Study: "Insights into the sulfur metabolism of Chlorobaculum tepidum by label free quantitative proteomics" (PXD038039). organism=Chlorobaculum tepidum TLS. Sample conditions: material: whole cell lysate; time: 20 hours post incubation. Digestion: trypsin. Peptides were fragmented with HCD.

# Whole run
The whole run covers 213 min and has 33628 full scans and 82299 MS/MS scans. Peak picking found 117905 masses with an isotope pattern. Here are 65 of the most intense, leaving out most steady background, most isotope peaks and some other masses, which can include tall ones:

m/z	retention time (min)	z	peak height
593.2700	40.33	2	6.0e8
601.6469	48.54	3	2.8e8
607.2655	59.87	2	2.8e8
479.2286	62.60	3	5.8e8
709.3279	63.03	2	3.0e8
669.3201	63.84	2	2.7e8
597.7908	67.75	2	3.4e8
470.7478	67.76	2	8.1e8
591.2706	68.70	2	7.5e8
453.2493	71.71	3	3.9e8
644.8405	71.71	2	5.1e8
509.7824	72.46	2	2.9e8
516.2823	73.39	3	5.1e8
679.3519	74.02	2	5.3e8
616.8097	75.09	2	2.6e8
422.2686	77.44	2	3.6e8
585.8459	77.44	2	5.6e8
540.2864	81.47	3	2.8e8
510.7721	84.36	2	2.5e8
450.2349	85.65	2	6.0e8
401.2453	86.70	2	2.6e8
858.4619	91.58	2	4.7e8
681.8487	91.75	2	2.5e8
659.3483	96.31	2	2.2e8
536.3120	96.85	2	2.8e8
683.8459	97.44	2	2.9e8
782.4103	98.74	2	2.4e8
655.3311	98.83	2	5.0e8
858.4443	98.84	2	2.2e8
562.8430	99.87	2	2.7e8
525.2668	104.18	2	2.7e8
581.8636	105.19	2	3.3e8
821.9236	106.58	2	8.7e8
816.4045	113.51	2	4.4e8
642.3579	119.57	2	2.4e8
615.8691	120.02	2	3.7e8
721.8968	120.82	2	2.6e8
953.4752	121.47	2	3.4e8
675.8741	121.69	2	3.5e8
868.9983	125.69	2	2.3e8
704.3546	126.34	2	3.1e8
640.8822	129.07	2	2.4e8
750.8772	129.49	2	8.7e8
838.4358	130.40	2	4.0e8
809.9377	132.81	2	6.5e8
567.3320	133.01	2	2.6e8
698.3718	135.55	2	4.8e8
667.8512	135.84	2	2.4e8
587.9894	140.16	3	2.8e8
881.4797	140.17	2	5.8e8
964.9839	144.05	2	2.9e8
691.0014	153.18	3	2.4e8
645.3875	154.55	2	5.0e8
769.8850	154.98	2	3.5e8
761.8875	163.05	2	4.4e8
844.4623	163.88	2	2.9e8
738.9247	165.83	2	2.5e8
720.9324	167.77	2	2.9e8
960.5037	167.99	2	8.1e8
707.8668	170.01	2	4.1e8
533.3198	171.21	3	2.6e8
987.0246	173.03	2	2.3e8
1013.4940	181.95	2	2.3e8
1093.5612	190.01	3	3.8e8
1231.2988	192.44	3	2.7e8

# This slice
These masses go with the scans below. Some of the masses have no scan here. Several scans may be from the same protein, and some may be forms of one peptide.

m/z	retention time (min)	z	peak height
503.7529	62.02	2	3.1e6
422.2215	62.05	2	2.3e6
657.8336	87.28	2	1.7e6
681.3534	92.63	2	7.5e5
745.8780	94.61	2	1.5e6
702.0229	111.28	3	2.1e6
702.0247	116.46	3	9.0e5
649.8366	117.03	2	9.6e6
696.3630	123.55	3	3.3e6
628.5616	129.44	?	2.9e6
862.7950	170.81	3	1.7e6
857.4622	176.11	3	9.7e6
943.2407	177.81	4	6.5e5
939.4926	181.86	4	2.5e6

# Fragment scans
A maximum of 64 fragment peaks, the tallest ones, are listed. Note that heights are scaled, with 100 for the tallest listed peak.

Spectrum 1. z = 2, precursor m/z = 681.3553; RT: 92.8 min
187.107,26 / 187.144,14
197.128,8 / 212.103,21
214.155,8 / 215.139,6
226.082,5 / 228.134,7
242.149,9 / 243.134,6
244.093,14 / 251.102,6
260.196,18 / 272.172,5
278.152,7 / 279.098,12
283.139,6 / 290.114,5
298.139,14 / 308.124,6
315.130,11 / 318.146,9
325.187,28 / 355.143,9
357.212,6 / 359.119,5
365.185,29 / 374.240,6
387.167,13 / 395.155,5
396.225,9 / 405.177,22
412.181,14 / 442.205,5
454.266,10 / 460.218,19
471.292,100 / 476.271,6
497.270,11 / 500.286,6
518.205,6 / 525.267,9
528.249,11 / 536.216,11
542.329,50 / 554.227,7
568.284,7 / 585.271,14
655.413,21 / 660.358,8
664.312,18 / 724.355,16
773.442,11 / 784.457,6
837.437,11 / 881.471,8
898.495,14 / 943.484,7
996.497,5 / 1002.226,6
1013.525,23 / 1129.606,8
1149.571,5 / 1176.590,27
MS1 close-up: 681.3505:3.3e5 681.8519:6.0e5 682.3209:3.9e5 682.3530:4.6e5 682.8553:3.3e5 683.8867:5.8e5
Fragment matches:
y10-NH3: 1176.590
y2: 260.196
y6: 724.355
b3: 298.139
b4: 412.181
a5: 497.270
y7: 837.437
y7-CH4SO: 773.442
b5: 525.267
y6-CH4SO: 660.358
y10-CH4SO: 1129.606
y4: 476.271
y3-H2O: 357.212
b4-NH3: 395.155
First choice: PAENLITM[Oxidation]TDIK
Reliability: very strong

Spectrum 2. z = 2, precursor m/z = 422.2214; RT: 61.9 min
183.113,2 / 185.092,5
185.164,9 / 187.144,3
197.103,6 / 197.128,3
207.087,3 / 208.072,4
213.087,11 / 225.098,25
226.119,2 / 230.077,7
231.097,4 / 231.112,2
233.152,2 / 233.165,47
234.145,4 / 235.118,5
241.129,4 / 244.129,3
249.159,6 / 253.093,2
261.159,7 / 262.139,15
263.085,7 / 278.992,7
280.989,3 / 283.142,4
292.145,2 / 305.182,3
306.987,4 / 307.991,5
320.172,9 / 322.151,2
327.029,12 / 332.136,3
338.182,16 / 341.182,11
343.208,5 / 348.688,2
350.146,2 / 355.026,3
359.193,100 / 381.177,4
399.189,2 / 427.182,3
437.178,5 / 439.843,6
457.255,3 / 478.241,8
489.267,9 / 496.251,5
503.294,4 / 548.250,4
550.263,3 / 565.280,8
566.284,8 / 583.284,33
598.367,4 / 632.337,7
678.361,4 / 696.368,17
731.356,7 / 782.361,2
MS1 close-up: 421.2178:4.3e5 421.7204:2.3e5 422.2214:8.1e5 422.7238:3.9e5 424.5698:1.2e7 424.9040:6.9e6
Fragment matches:
y3: 359.193
a2: 233.165
y5: 583.284
int(SH): 225.098
y6: 696.368
int(LSH): 338.182
y2: 262.139
y3-H2O: 341.182
int(PD): 213.087
int(LSH-H2O): 320.172
y4-H2O: 478.241
b2: 261.159
int(SH-CO): 197.103
y4: 496.251
int(SHPD): 437.178
int(PD-CO): 185.092
int(HP): 235.118
y5-H2O++: 283.142
y6-H2O: 678.361
y2-H2O: 244.129
int(SH-H2O): 207.087
y5++: 292.145
int(HPD): 350.146
y6++: 348.688
int(SHP): 322.151
First choice: FLSHPDK
Reliability: very strong

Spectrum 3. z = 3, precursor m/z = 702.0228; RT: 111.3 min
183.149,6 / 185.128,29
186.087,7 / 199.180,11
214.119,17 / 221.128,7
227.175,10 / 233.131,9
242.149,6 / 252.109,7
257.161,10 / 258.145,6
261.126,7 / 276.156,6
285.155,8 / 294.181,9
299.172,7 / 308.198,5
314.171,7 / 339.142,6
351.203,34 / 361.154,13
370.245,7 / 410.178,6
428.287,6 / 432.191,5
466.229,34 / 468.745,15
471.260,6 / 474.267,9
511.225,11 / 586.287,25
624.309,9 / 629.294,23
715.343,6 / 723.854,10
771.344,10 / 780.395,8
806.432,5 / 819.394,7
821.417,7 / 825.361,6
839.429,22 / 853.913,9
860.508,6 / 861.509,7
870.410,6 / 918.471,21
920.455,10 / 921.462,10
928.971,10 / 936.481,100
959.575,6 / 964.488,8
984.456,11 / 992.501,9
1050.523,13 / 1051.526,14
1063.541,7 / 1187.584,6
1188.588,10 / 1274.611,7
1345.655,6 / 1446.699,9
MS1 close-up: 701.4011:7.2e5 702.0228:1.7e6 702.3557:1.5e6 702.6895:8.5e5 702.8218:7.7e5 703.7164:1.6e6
Fragment matches:
y8: 936.481
y3: 351.203
y4: 466.229
b2: 185.128
int(PPIYN[Deamidated]): 586.287
y5: 629.294
y7: 839.429
int(GGV): 214.119
y8++: 468.745
y9 isotope: 1051.526
int(GGVM[Oxidation]): 361.154
y9: 1050.523
y13++: 723.854
int(M[Oxidation]I-CO): 233.131
y15++: 853.913
y13: 1446.699
b13-H2O++: 624.309
y2: 294.181
int(AGGV): 285.155
y14++: 780.395
y11: 1274.611
int(HN): 252.109
int(AGG): 186.087
int(M[Oxidation]I): 261.126
b4: 299.172
b3: 242.149
y10: 1187.584
int(PPIY): 471.260
int(ASHN): 410.178
int(SHN): 339.142
y12: 1345.655
y13-NH3++: 715.343
int(PPI): 308.198
First choice: LAGGVM[Oxidation]ITASHNPPIYN[Deamidated]GFK
Reliability: very strong

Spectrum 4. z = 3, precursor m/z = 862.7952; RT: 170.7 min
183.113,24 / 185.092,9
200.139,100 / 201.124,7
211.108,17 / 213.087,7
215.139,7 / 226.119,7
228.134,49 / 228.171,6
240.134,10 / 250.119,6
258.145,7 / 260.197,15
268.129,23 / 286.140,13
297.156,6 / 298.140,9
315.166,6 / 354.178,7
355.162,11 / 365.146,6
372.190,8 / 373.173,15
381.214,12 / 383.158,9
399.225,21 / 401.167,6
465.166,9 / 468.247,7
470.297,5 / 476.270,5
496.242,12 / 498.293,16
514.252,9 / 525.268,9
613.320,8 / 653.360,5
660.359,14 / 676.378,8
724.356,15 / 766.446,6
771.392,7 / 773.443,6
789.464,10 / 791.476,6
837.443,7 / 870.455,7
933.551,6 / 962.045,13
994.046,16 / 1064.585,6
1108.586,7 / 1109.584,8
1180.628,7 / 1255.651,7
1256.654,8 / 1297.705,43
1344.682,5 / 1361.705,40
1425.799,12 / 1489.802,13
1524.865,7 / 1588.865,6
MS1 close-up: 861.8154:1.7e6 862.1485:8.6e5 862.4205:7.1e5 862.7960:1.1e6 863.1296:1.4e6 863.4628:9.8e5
Against scan 1, this peptide measures about 1224.67 Da heavier. The peaks in common include scan 1's y2, y4, y6 and y7.
Fragment matches:
a2: 200.139
b2: 228.134
y12-CH4SO: 1297.705
y12: 1361.705
int(LS-H2O): 183.113
int(PSTL): 399.225
b2-NH3: 211.108
int(PSTLV): 498.293
y18++: 994.046
y2: 260.197
int(SGID): 373.173
y6: 724.356
y6-CH4SO: 660.359
int(GID): 286.140
y13: 1489.802
y18-CH4SO++: 962.045
y13-CH4SO: 1425.799
b4-NH3: 355.162
int(LSG-H2O): 240.134
int(PAENL): 525.268
int(PS): 185.092
b3-NH3: 298.140
int(TM[Oxidation]TD): 465.166
b4: 372.190
b4-H2O: 354.178
y7: 837.443
int(LS): 201.124
int(TL): 215.139
int(DP): 213.087
y14-CH4SO: 1524.865
int(LSG): 258.145
b5-NH3: 468.247
int(DPST): 401.167
int(VK): 228.171
y14: 1588.865
b3-H2O: 297.156
b3: 315.166
y7-CH4SO: 773.443
y9: 1064.585
y12-NH3: 1344.682
y4: 476.270
b13-NH3++: 653.360
First choice: NLSGIDPSTLVKPAENLITM[Oxidation]TDIK
Reliability: very strong

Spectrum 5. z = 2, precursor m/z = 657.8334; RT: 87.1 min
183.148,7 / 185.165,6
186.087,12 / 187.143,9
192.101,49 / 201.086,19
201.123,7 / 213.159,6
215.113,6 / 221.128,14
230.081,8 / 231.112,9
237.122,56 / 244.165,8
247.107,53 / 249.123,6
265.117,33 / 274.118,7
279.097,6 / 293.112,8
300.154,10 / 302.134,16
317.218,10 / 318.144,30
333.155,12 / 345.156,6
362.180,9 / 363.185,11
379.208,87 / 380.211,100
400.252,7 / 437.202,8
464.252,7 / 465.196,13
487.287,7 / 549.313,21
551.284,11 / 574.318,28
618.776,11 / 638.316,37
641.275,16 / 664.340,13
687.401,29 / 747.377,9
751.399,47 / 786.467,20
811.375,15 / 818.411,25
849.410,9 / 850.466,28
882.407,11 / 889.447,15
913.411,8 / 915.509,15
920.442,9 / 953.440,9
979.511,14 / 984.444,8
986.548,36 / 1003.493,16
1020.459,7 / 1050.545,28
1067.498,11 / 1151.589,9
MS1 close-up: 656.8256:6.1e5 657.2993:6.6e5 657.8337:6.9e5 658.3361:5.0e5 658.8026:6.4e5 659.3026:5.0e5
Fragment matches:
a2: 237.122
b2-H2O: 247.107
y7: 751.399
y6: 638.316
y10-CH4SO: 986.548
b2: 265.117
b3-H2O: 318.144
y7-CH4SO: 687.401
y8: 850.466
y10: 1050.545
y6-CH4SO: 574.318
y8-CH4SO: 786.467
int(TAE): 302.134
y9-CH4SO: 915.509
y9: 979.511
b4: 465.196
y5: 551.284
int(AEV): 300.154
y3: 317.218
y11: 1151.589
a4: 437.202
y5-CH4SO: 487.287
y4: 464.252
y4-CH4SO: 400.252
First choice: YTAEVLSSM[Oxidation]GLK
Reliability: very strong
Probably co-isolated: FTNAAM[Oxidation]DGFAVR, 2+, precursor 658.31. Ions: b2 249.123, y5 549.313, y6 664.340, y7 811.375, y8 882.407

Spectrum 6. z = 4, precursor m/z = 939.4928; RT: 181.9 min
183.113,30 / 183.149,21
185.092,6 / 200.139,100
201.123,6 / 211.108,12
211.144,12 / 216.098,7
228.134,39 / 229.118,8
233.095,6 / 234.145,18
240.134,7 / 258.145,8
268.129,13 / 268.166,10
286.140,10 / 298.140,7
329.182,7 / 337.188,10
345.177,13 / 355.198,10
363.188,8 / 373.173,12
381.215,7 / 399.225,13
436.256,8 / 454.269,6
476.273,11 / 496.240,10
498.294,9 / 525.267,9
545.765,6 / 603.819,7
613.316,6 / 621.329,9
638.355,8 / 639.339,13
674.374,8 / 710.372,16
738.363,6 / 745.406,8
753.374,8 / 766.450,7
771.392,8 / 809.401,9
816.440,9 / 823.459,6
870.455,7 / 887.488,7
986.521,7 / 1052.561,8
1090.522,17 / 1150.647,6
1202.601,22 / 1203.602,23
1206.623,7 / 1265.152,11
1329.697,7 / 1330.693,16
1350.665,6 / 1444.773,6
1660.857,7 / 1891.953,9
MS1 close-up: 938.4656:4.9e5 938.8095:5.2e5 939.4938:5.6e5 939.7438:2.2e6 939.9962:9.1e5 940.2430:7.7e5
Fragment matches:
a2: 200.139
b2: 228.134
int(LS-H2O): 183.113
y10 isotope: 1203.602
y10: 1202.601
y2: 234.145
y6: 710.372
y11: 1330.693
y5: 639.339
int(PSTL): 399.225
y3-H2O: 345.177
int(SGID): 373.173
b2-NH3: 211.108
y4: 476.273
y22++: 1265.152
int(GID): 286.140
int(PSTLV): 498.294
y16: 1891.953
y5-H2O: 621.329
int(PAENL): 525.267
int(ID): 229.118
int(PAENLI): 638.355
y13-NH3++: 771.392
y3: 363.188
int(LSG): 258.145
y8: 986.521
b3-NH3: 298.140
int(LSG-H2O): 240.134
y7: 823.459
int(PS): 185.092
int(LS): 201.123
int(TM): 233.095
First choice: NLSGIDPSTLVKPAENLITMTDIKSEYIAYLESK picked at isotope +1
Reliability: moderate
Could also be: N[Deamidated]LSGIDPSTLVKPAENLITMTDIKSEYIAYLESK, very weak
The 1 Da shift has two readings: isotope or deamidation.

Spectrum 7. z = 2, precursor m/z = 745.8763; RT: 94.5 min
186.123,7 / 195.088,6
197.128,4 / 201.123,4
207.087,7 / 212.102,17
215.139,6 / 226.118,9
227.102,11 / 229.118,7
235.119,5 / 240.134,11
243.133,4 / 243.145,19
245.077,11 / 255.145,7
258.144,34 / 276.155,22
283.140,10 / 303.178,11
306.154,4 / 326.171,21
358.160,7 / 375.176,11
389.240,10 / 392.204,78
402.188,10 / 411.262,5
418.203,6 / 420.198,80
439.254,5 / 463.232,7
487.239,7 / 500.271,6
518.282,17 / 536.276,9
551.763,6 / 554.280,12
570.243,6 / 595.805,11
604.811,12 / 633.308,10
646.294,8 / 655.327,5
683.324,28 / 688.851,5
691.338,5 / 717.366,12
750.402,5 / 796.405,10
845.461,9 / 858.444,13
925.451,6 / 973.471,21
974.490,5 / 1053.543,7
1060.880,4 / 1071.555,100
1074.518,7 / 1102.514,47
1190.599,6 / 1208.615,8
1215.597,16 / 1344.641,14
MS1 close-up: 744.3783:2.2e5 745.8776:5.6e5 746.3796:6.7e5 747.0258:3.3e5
Fragment matches:
y9: 1071.555
b5: 420.198
a5: 392.204
b11: 1102.514
y2-H2O: 258.144
int(PEVIDE): 683.324
y2: 276.155
b10: 973.471
int(PEV): 326.171
y4: 518.282
b3: 212.102
b12: 1215.597
b13: 1344.641
b9: 858.444
y10++: 604.811
int(PEVID): 554.280
y13++: 717.366
int(PE): 227.102
y10-H2O++: 595.805
int(DE): 245.077
y5: 633.308
b5-H2O: 402.188
b4: 283.140
y3: 389.240
y7: 845.461
y9++: 536.276
int(GPA): 226.118
y10: 1208.615
b7: 646.294
b10++: 487.239
y9-H2O: 1053.543
int(IDE): 358.160
a4: 255.145
int(EV): 229.118
a11: 1074.518
int(HPEV): 463.232
y10-H2O: 1190.599
b11++: 551.763
int(EI-CO): 215.139
y4-H2O: 500.271
int(PEVI): 439.254
y12++: 688.851
int(HP): 235.119
int(EI): 243.133
int(PAH): 306.154
int(EV-CO): 201.123
First choice: GGPAHPEVIDEIEK
Reliability: very strong

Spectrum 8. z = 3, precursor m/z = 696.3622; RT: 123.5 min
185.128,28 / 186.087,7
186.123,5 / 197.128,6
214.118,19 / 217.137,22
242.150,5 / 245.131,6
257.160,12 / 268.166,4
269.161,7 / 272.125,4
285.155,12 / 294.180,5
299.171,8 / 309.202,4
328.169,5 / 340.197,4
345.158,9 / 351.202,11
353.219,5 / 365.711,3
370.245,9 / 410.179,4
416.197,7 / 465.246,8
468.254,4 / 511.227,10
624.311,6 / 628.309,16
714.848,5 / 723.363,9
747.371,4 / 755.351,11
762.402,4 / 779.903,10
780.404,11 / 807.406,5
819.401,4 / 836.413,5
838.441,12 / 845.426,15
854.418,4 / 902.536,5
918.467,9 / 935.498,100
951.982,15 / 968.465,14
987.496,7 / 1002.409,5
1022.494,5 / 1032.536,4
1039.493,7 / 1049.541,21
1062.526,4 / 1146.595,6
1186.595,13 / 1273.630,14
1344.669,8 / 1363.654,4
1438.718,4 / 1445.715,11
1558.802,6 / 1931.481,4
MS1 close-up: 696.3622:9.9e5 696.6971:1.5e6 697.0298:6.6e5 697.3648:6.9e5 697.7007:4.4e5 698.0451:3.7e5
Relative to scan 3, this peptide measures about 16.98 Da lighter. Recurring here: scan 3's b2, b3, b4, y2 and y3. Moved by the same mass, divided by the ion's charge: scan 3's y15++ to 845.426.
Fragment matches:
y8: 935.498
b2: 185.128
int(MI-CO): 217.137
y9: 1049.541
int(GGV): 214.118
y5: 628.309
y18++: 951.982
y15++: 845.426
y11: 1273.630
y10: 1186.595
int(AGGV): 285.155
y7: 838.441
y14++ isotope: 780.404
y13: 1445.715
y3: 351.202
y14++: 779.903
y8-NH3: 918.467
int(GGVM): 345.158
y13++: 723.363
y4: 465.246
b4: 299.171
y12: 1344.669
int(AGG): 186.087
y19++: 987.496
int(MI): 245.131
y14: 1558.802
y15-H2O++: 836.413
y13-NH3++: 714.848
b3: 242.150
y2: 294.180
y8++: 468.254
int(ASHN): 410.179
First choice: LAGGVMITASHNPPIYNGFK
Reliability: very strong

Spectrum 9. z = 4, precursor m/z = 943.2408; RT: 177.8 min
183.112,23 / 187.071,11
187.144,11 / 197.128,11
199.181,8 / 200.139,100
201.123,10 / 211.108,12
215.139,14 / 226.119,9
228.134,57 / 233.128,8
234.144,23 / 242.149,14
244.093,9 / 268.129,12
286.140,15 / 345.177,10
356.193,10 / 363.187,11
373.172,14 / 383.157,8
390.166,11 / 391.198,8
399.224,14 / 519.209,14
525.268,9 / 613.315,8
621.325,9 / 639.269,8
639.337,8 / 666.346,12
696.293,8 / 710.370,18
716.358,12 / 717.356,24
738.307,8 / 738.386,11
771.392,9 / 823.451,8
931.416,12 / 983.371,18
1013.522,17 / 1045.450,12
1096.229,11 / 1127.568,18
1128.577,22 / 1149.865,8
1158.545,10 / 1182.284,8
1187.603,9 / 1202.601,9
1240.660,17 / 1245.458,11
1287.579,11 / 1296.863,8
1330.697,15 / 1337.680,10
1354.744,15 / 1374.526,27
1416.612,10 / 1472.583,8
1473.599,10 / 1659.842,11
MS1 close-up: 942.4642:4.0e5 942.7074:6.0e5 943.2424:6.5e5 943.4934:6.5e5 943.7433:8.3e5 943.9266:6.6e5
Fragment matches:
a2: 200.139
b2: 228.134
y2: 234.144
y6: 710.370
int(GID): 286.140
y11: 1330.697
int(PSTL): 399.224
int(SGID): 373.172
b2-NH3: 211.108
y14: 1659.842
y3: 363.187
y3-H2O: 345.177
y13-NH3++: 771.392
y10: 1202.601
int(PAENL): 525.268
y5-H2O: 621.325
y5: 639.337
y7: 823.451
First choice: NLSGIDPSTLVKPAENLITM[Oxidation]TDIKSEYIAYLESK
Reliability: strong

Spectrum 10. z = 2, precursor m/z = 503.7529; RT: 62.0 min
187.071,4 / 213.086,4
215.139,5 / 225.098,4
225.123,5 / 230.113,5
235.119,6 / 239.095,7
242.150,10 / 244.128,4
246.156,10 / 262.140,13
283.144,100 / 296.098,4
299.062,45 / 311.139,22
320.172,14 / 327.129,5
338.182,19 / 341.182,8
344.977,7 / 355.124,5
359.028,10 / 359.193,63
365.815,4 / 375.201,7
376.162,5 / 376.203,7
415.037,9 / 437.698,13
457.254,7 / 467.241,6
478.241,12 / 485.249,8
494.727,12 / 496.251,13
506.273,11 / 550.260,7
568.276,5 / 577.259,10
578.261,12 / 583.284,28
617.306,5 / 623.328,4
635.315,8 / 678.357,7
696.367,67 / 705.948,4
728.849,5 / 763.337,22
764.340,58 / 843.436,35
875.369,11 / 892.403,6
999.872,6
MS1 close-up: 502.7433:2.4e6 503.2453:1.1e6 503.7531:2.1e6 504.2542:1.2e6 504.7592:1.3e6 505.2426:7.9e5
Compared with scan 2, the neutral mass is about 163.06 Da heavier. Recurring here: that scan's y2, y3, y4, y5 and y6.
Fragment matches:
a2: 283.144
y6: 696.367
y3: 359.193
y7: 843.436
y5: 583.284
b2: 311.139
int(LSH): 338.182
int(LSH-H2O): 320.172
y2: 262.140
y4: 496.251
y4-H2O: 478.241
int(FLSH): 485.249
y3-H2O: 341.182
y6-H2O: 678.357
int(HP): 235.119
int(SH): 225.098
int(PD): 213.086
y2-H2O: 244.128
First choice: YFLSHPDK
Reliability: very strong

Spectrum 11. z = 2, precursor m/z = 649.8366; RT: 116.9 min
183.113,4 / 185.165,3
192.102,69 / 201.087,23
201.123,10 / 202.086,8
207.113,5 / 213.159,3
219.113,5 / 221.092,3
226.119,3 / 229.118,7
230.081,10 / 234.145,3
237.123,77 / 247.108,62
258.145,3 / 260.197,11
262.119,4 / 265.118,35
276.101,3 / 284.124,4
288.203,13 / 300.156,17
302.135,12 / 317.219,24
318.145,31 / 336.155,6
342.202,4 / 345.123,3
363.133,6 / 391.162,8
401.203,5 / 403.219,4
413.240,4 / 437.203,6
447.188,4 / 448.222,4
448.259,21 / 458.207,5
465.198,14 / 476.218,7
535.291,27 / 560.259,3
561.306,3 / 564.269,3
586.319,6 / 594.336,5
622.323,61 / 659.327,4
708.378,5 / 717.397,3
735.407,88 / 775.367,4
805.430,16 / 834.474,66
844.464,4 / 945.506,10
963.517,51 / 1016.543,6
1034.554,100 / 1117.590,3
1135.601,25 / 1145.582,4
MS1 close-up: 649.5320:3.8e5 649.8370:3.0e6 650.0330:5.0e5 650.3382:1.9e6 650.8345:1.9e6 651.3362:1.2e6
Against scan 5, this peptide measures about 15.99 Da lighter. Recurring here: scan 5's b2, b4 and y3. Moved by the same mass: scan 5's y4 to 448.259, y5 to 535.291, y6 to 622.323, y7 to 735.407, y8 to 834.474.
Fragment matches:
y10: 1034.554
y7: 735.407
a2: 237.123
y8: 834.474
b2-H2O: 247.108
y6: 622.323
y9: 963.517
b2: 265.118
b3-H2O: 318.145
y5: 535.291
y11: 1135.601
y3: 317.219
int(AE): 201.087
y4: 448.259
int(AEV): 300.156
b4: 465.198
int(TAE): 302.135
y2: 260.197
int(LS): 201.123
y9-H2O: 945.506
int(EV): 229.118
a4: 437.203
y10-H2O: 1016.543
int(SSMG): 363.133
b3: 336.155
int(TAEV): 401.203
b4-H2O: 447.188
int(AEVL): 413.240
int(LS-H2O): 183.113
int(TAE-H2O): 284.124
int(EVL): 342.202
y7-H2O: 717.397
int(SMG): 276.101
int(VL): 213.159
b5: 564.269
int(VL-CO): 185.165
y11-H2O: 1117.590
First choice: YTAEVLSSMGLK
Reliability: very strong

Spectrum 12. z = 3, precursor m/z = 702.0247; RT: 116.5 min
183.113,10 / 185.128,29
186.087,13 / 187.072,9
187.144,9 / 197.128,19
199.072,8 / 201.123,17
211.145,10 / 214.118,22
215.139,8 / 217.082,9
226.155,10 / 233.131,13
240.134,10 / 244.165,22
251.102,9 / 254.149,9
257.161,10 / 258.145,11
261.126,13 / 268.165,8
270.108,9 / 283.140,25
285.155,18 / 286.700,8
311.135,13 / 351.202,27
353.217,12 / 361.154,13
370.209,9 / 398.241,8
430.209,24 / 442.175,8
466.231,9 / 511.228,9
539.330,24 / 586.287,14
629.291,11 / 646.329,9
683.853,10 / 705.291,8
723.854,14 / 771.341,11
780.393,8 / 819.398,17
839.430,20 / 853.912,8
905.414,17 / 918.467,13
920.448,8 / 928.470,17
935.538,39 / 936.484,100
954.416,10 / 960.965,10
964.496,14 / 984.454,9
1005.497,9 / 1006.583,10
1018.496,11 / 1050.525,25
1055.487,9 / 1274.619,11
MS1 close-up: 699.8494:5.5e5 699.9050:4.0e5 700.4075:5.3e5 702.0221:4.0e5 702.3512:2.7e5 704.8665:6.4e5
Same precursor as scan 3, but 5 min later. Shared peaks include scan 3's y5, y7, y8, y9, y11, y13++, y14++ and y15++.
Fragment matches:
y8: 936.484
b2: 185.128
y3: 351.202
y9: 1050.525
int(GGV): 214.118
y7: 839.430
int(AGGV): 285.155
int(PPIYN[Deamidated]): 586.287
y13++: 723.854
int(GGVM[Oxidation]): 361.154
int(AGG): 186.087
y5: 629.291
y11: 1274.619
y4: 466.231
y15++: 853.912
y14++: 780.393
b5: 398.241
First choice: LAGGVM[Oxidation]ITASHNPPIYN[Deamidated]GFK
Reliability: very strong

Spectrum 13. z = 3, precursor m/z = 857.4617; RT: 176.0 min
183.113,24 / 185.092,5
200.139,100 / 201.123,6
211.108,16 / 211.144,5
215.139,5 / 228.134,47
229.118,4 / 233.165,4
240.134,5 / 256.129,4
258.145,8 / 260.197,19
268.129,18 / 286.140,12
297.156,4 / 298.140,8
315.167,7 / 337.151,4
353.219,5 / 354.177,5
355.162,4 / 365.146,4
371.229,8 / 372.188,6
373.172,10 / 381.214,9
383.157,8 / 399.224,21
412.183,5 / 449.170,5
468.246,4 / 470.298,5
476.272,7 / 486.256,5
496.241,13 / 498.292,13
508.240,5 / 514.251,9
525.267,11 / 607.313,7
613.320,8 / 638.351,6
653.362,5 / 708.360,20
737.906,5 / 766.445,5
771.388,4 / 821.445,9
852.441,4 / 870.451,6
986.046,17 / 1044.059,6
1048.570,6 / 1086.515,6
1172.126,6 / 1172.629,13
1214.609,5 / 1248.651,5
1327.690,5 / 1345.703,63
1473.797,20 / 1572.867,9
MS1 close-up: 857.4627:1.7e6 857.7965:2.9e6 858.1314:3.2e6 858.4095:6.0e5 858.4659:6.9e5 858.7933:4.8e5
Against scan 4, this peptide measures about 16.00 Da lighter. Recurring here: that scan's b2, b3, b4, y2 and y4. Shifted by that mass: that scan's y6 to 708.360, y7 to 821.445, y9 to 1048.570, y12 to 1345.703, y13 to 1473.797.
Fragment matches:
a2: 200.139
y12: 1345.703
b2: 228.134
int(LS-H2O): 183.113
int(PSTL): 399.224
y13: 1473.797
y6: 708.360
y2: 260.197
y18++: 986.046
b2-NH3: 211.108
int(PSTLV): 498.292
y22++ isotope: 1172.629
int(GID): 286.140
int(PAENL): 525.267
int(SGID): 373.172
y14: 1572.867
y7: 821.445
int(LSGI): 371.229
b3-NH3: 298.140
int(LSG): 258.145
b3: 315.167
y4: 476.272
y5: 607.313
y9: 1048.570
int(PAENLI): 638.351
y22++: 1172.126
int(LS): 201.123
b4: 372.188
b4-H2O: 354.177
b13-NH3++: 653.362
y12-H2O: 1327.690
int(PAEN): 412.183
int(LSG-H2O): 240.134
y11: 1248.651
int(TL): 215.139
int(TMTD): 449.170
int(PS): 185.092
b3-H2O: 297.156
b4-NH3: 355.162
b5-NH3: 468.246
int(ID): 229.118
First choice: NLSGIDPSTLVKPAENLITMTDIK
Reliability: very strong

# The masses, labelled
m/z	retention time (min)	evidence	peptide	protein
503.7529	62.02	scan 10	YFLSHPDK	Phosphoglucomutase/phosphomannomutase family protein (Q8KFP3)
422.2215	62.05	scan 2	FLSHPDK	Phosphoglucomutase/phosphomannomutase family protein (Q8KFP3)
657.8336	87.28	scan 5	YTAEVLSSM[Oxidation]GLK	Phosphoglucomutase/phosphomannomutase family protein (Q8KFP3)
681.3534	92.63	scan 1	PAENLITM[Oxidation]TDIK	Phosphoglucomutase/phosphomannomutase family protein (Q8KFP3)
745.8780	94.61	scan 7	GGPAHPEVIDEIEK	Phosphoglucomutase/phosphomannomutase family protein (Q8KFP3)
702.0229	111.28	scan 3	LAGGVM[Oxidation]ITASHNPPIYN[Deamidated]GFK	Phosphoglucomutase/phosphomannomutase family protein (Q8KFP3)
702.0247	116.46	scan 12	LAGGVM[Oxidation]ITASHNPPIYN[Deamidated]GFK	Phosphoglucomutase/phosphomannomutase family protein (Q8KFP3)
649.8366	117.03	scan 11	YTAEVLSSMGLK	Phosphoglucomutase/phosphomannomutase family protein (Q8KFP3)
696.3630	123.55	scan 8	LAGGVMITASHNPPIYNGFK	Phosphoglucomutase/phosphomannomutase family protein (Q8KFP3)
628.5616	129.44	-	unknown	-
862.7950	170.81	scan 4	NLSGIDPSTLVKPAENLITM[Oxidation]TDIK	Phosphoglucomutase/phosphomannomutase family protein (Q8KFP3)
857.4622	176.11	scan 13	NLSGIDPSTLVKPAENLITMTDIK	Phosphoglucomutase/phosphomannomutase family protein (Q8KFP3)
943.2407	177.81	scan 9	NLSGIDPSTLVKPAENLITM[Oxidation]TDIKSEYIAYLESK	Phosphoglucomutase/phosphomannomutase family protein (Q8KFP3)
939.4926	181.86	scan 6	NLSGIDPSTLVKPAENLITMTDIKSEYIAYLESK picked at isotope +1 (uncertain)	Phosphoglucomutase/phosphomannomutase family protein (Q8KFP3)

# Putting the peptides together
- Scans 1, 2, 3, 4, 5, 6, 7, 8, 9, 10, 11, 12 and 13: 8 peptides of Phosphoglucomutase/phosphomannomutase family protein (CT0279, Q8KFP3). These scans cover residues 33-40, 60-71, 93-112 and 118-165 of its 460 residues.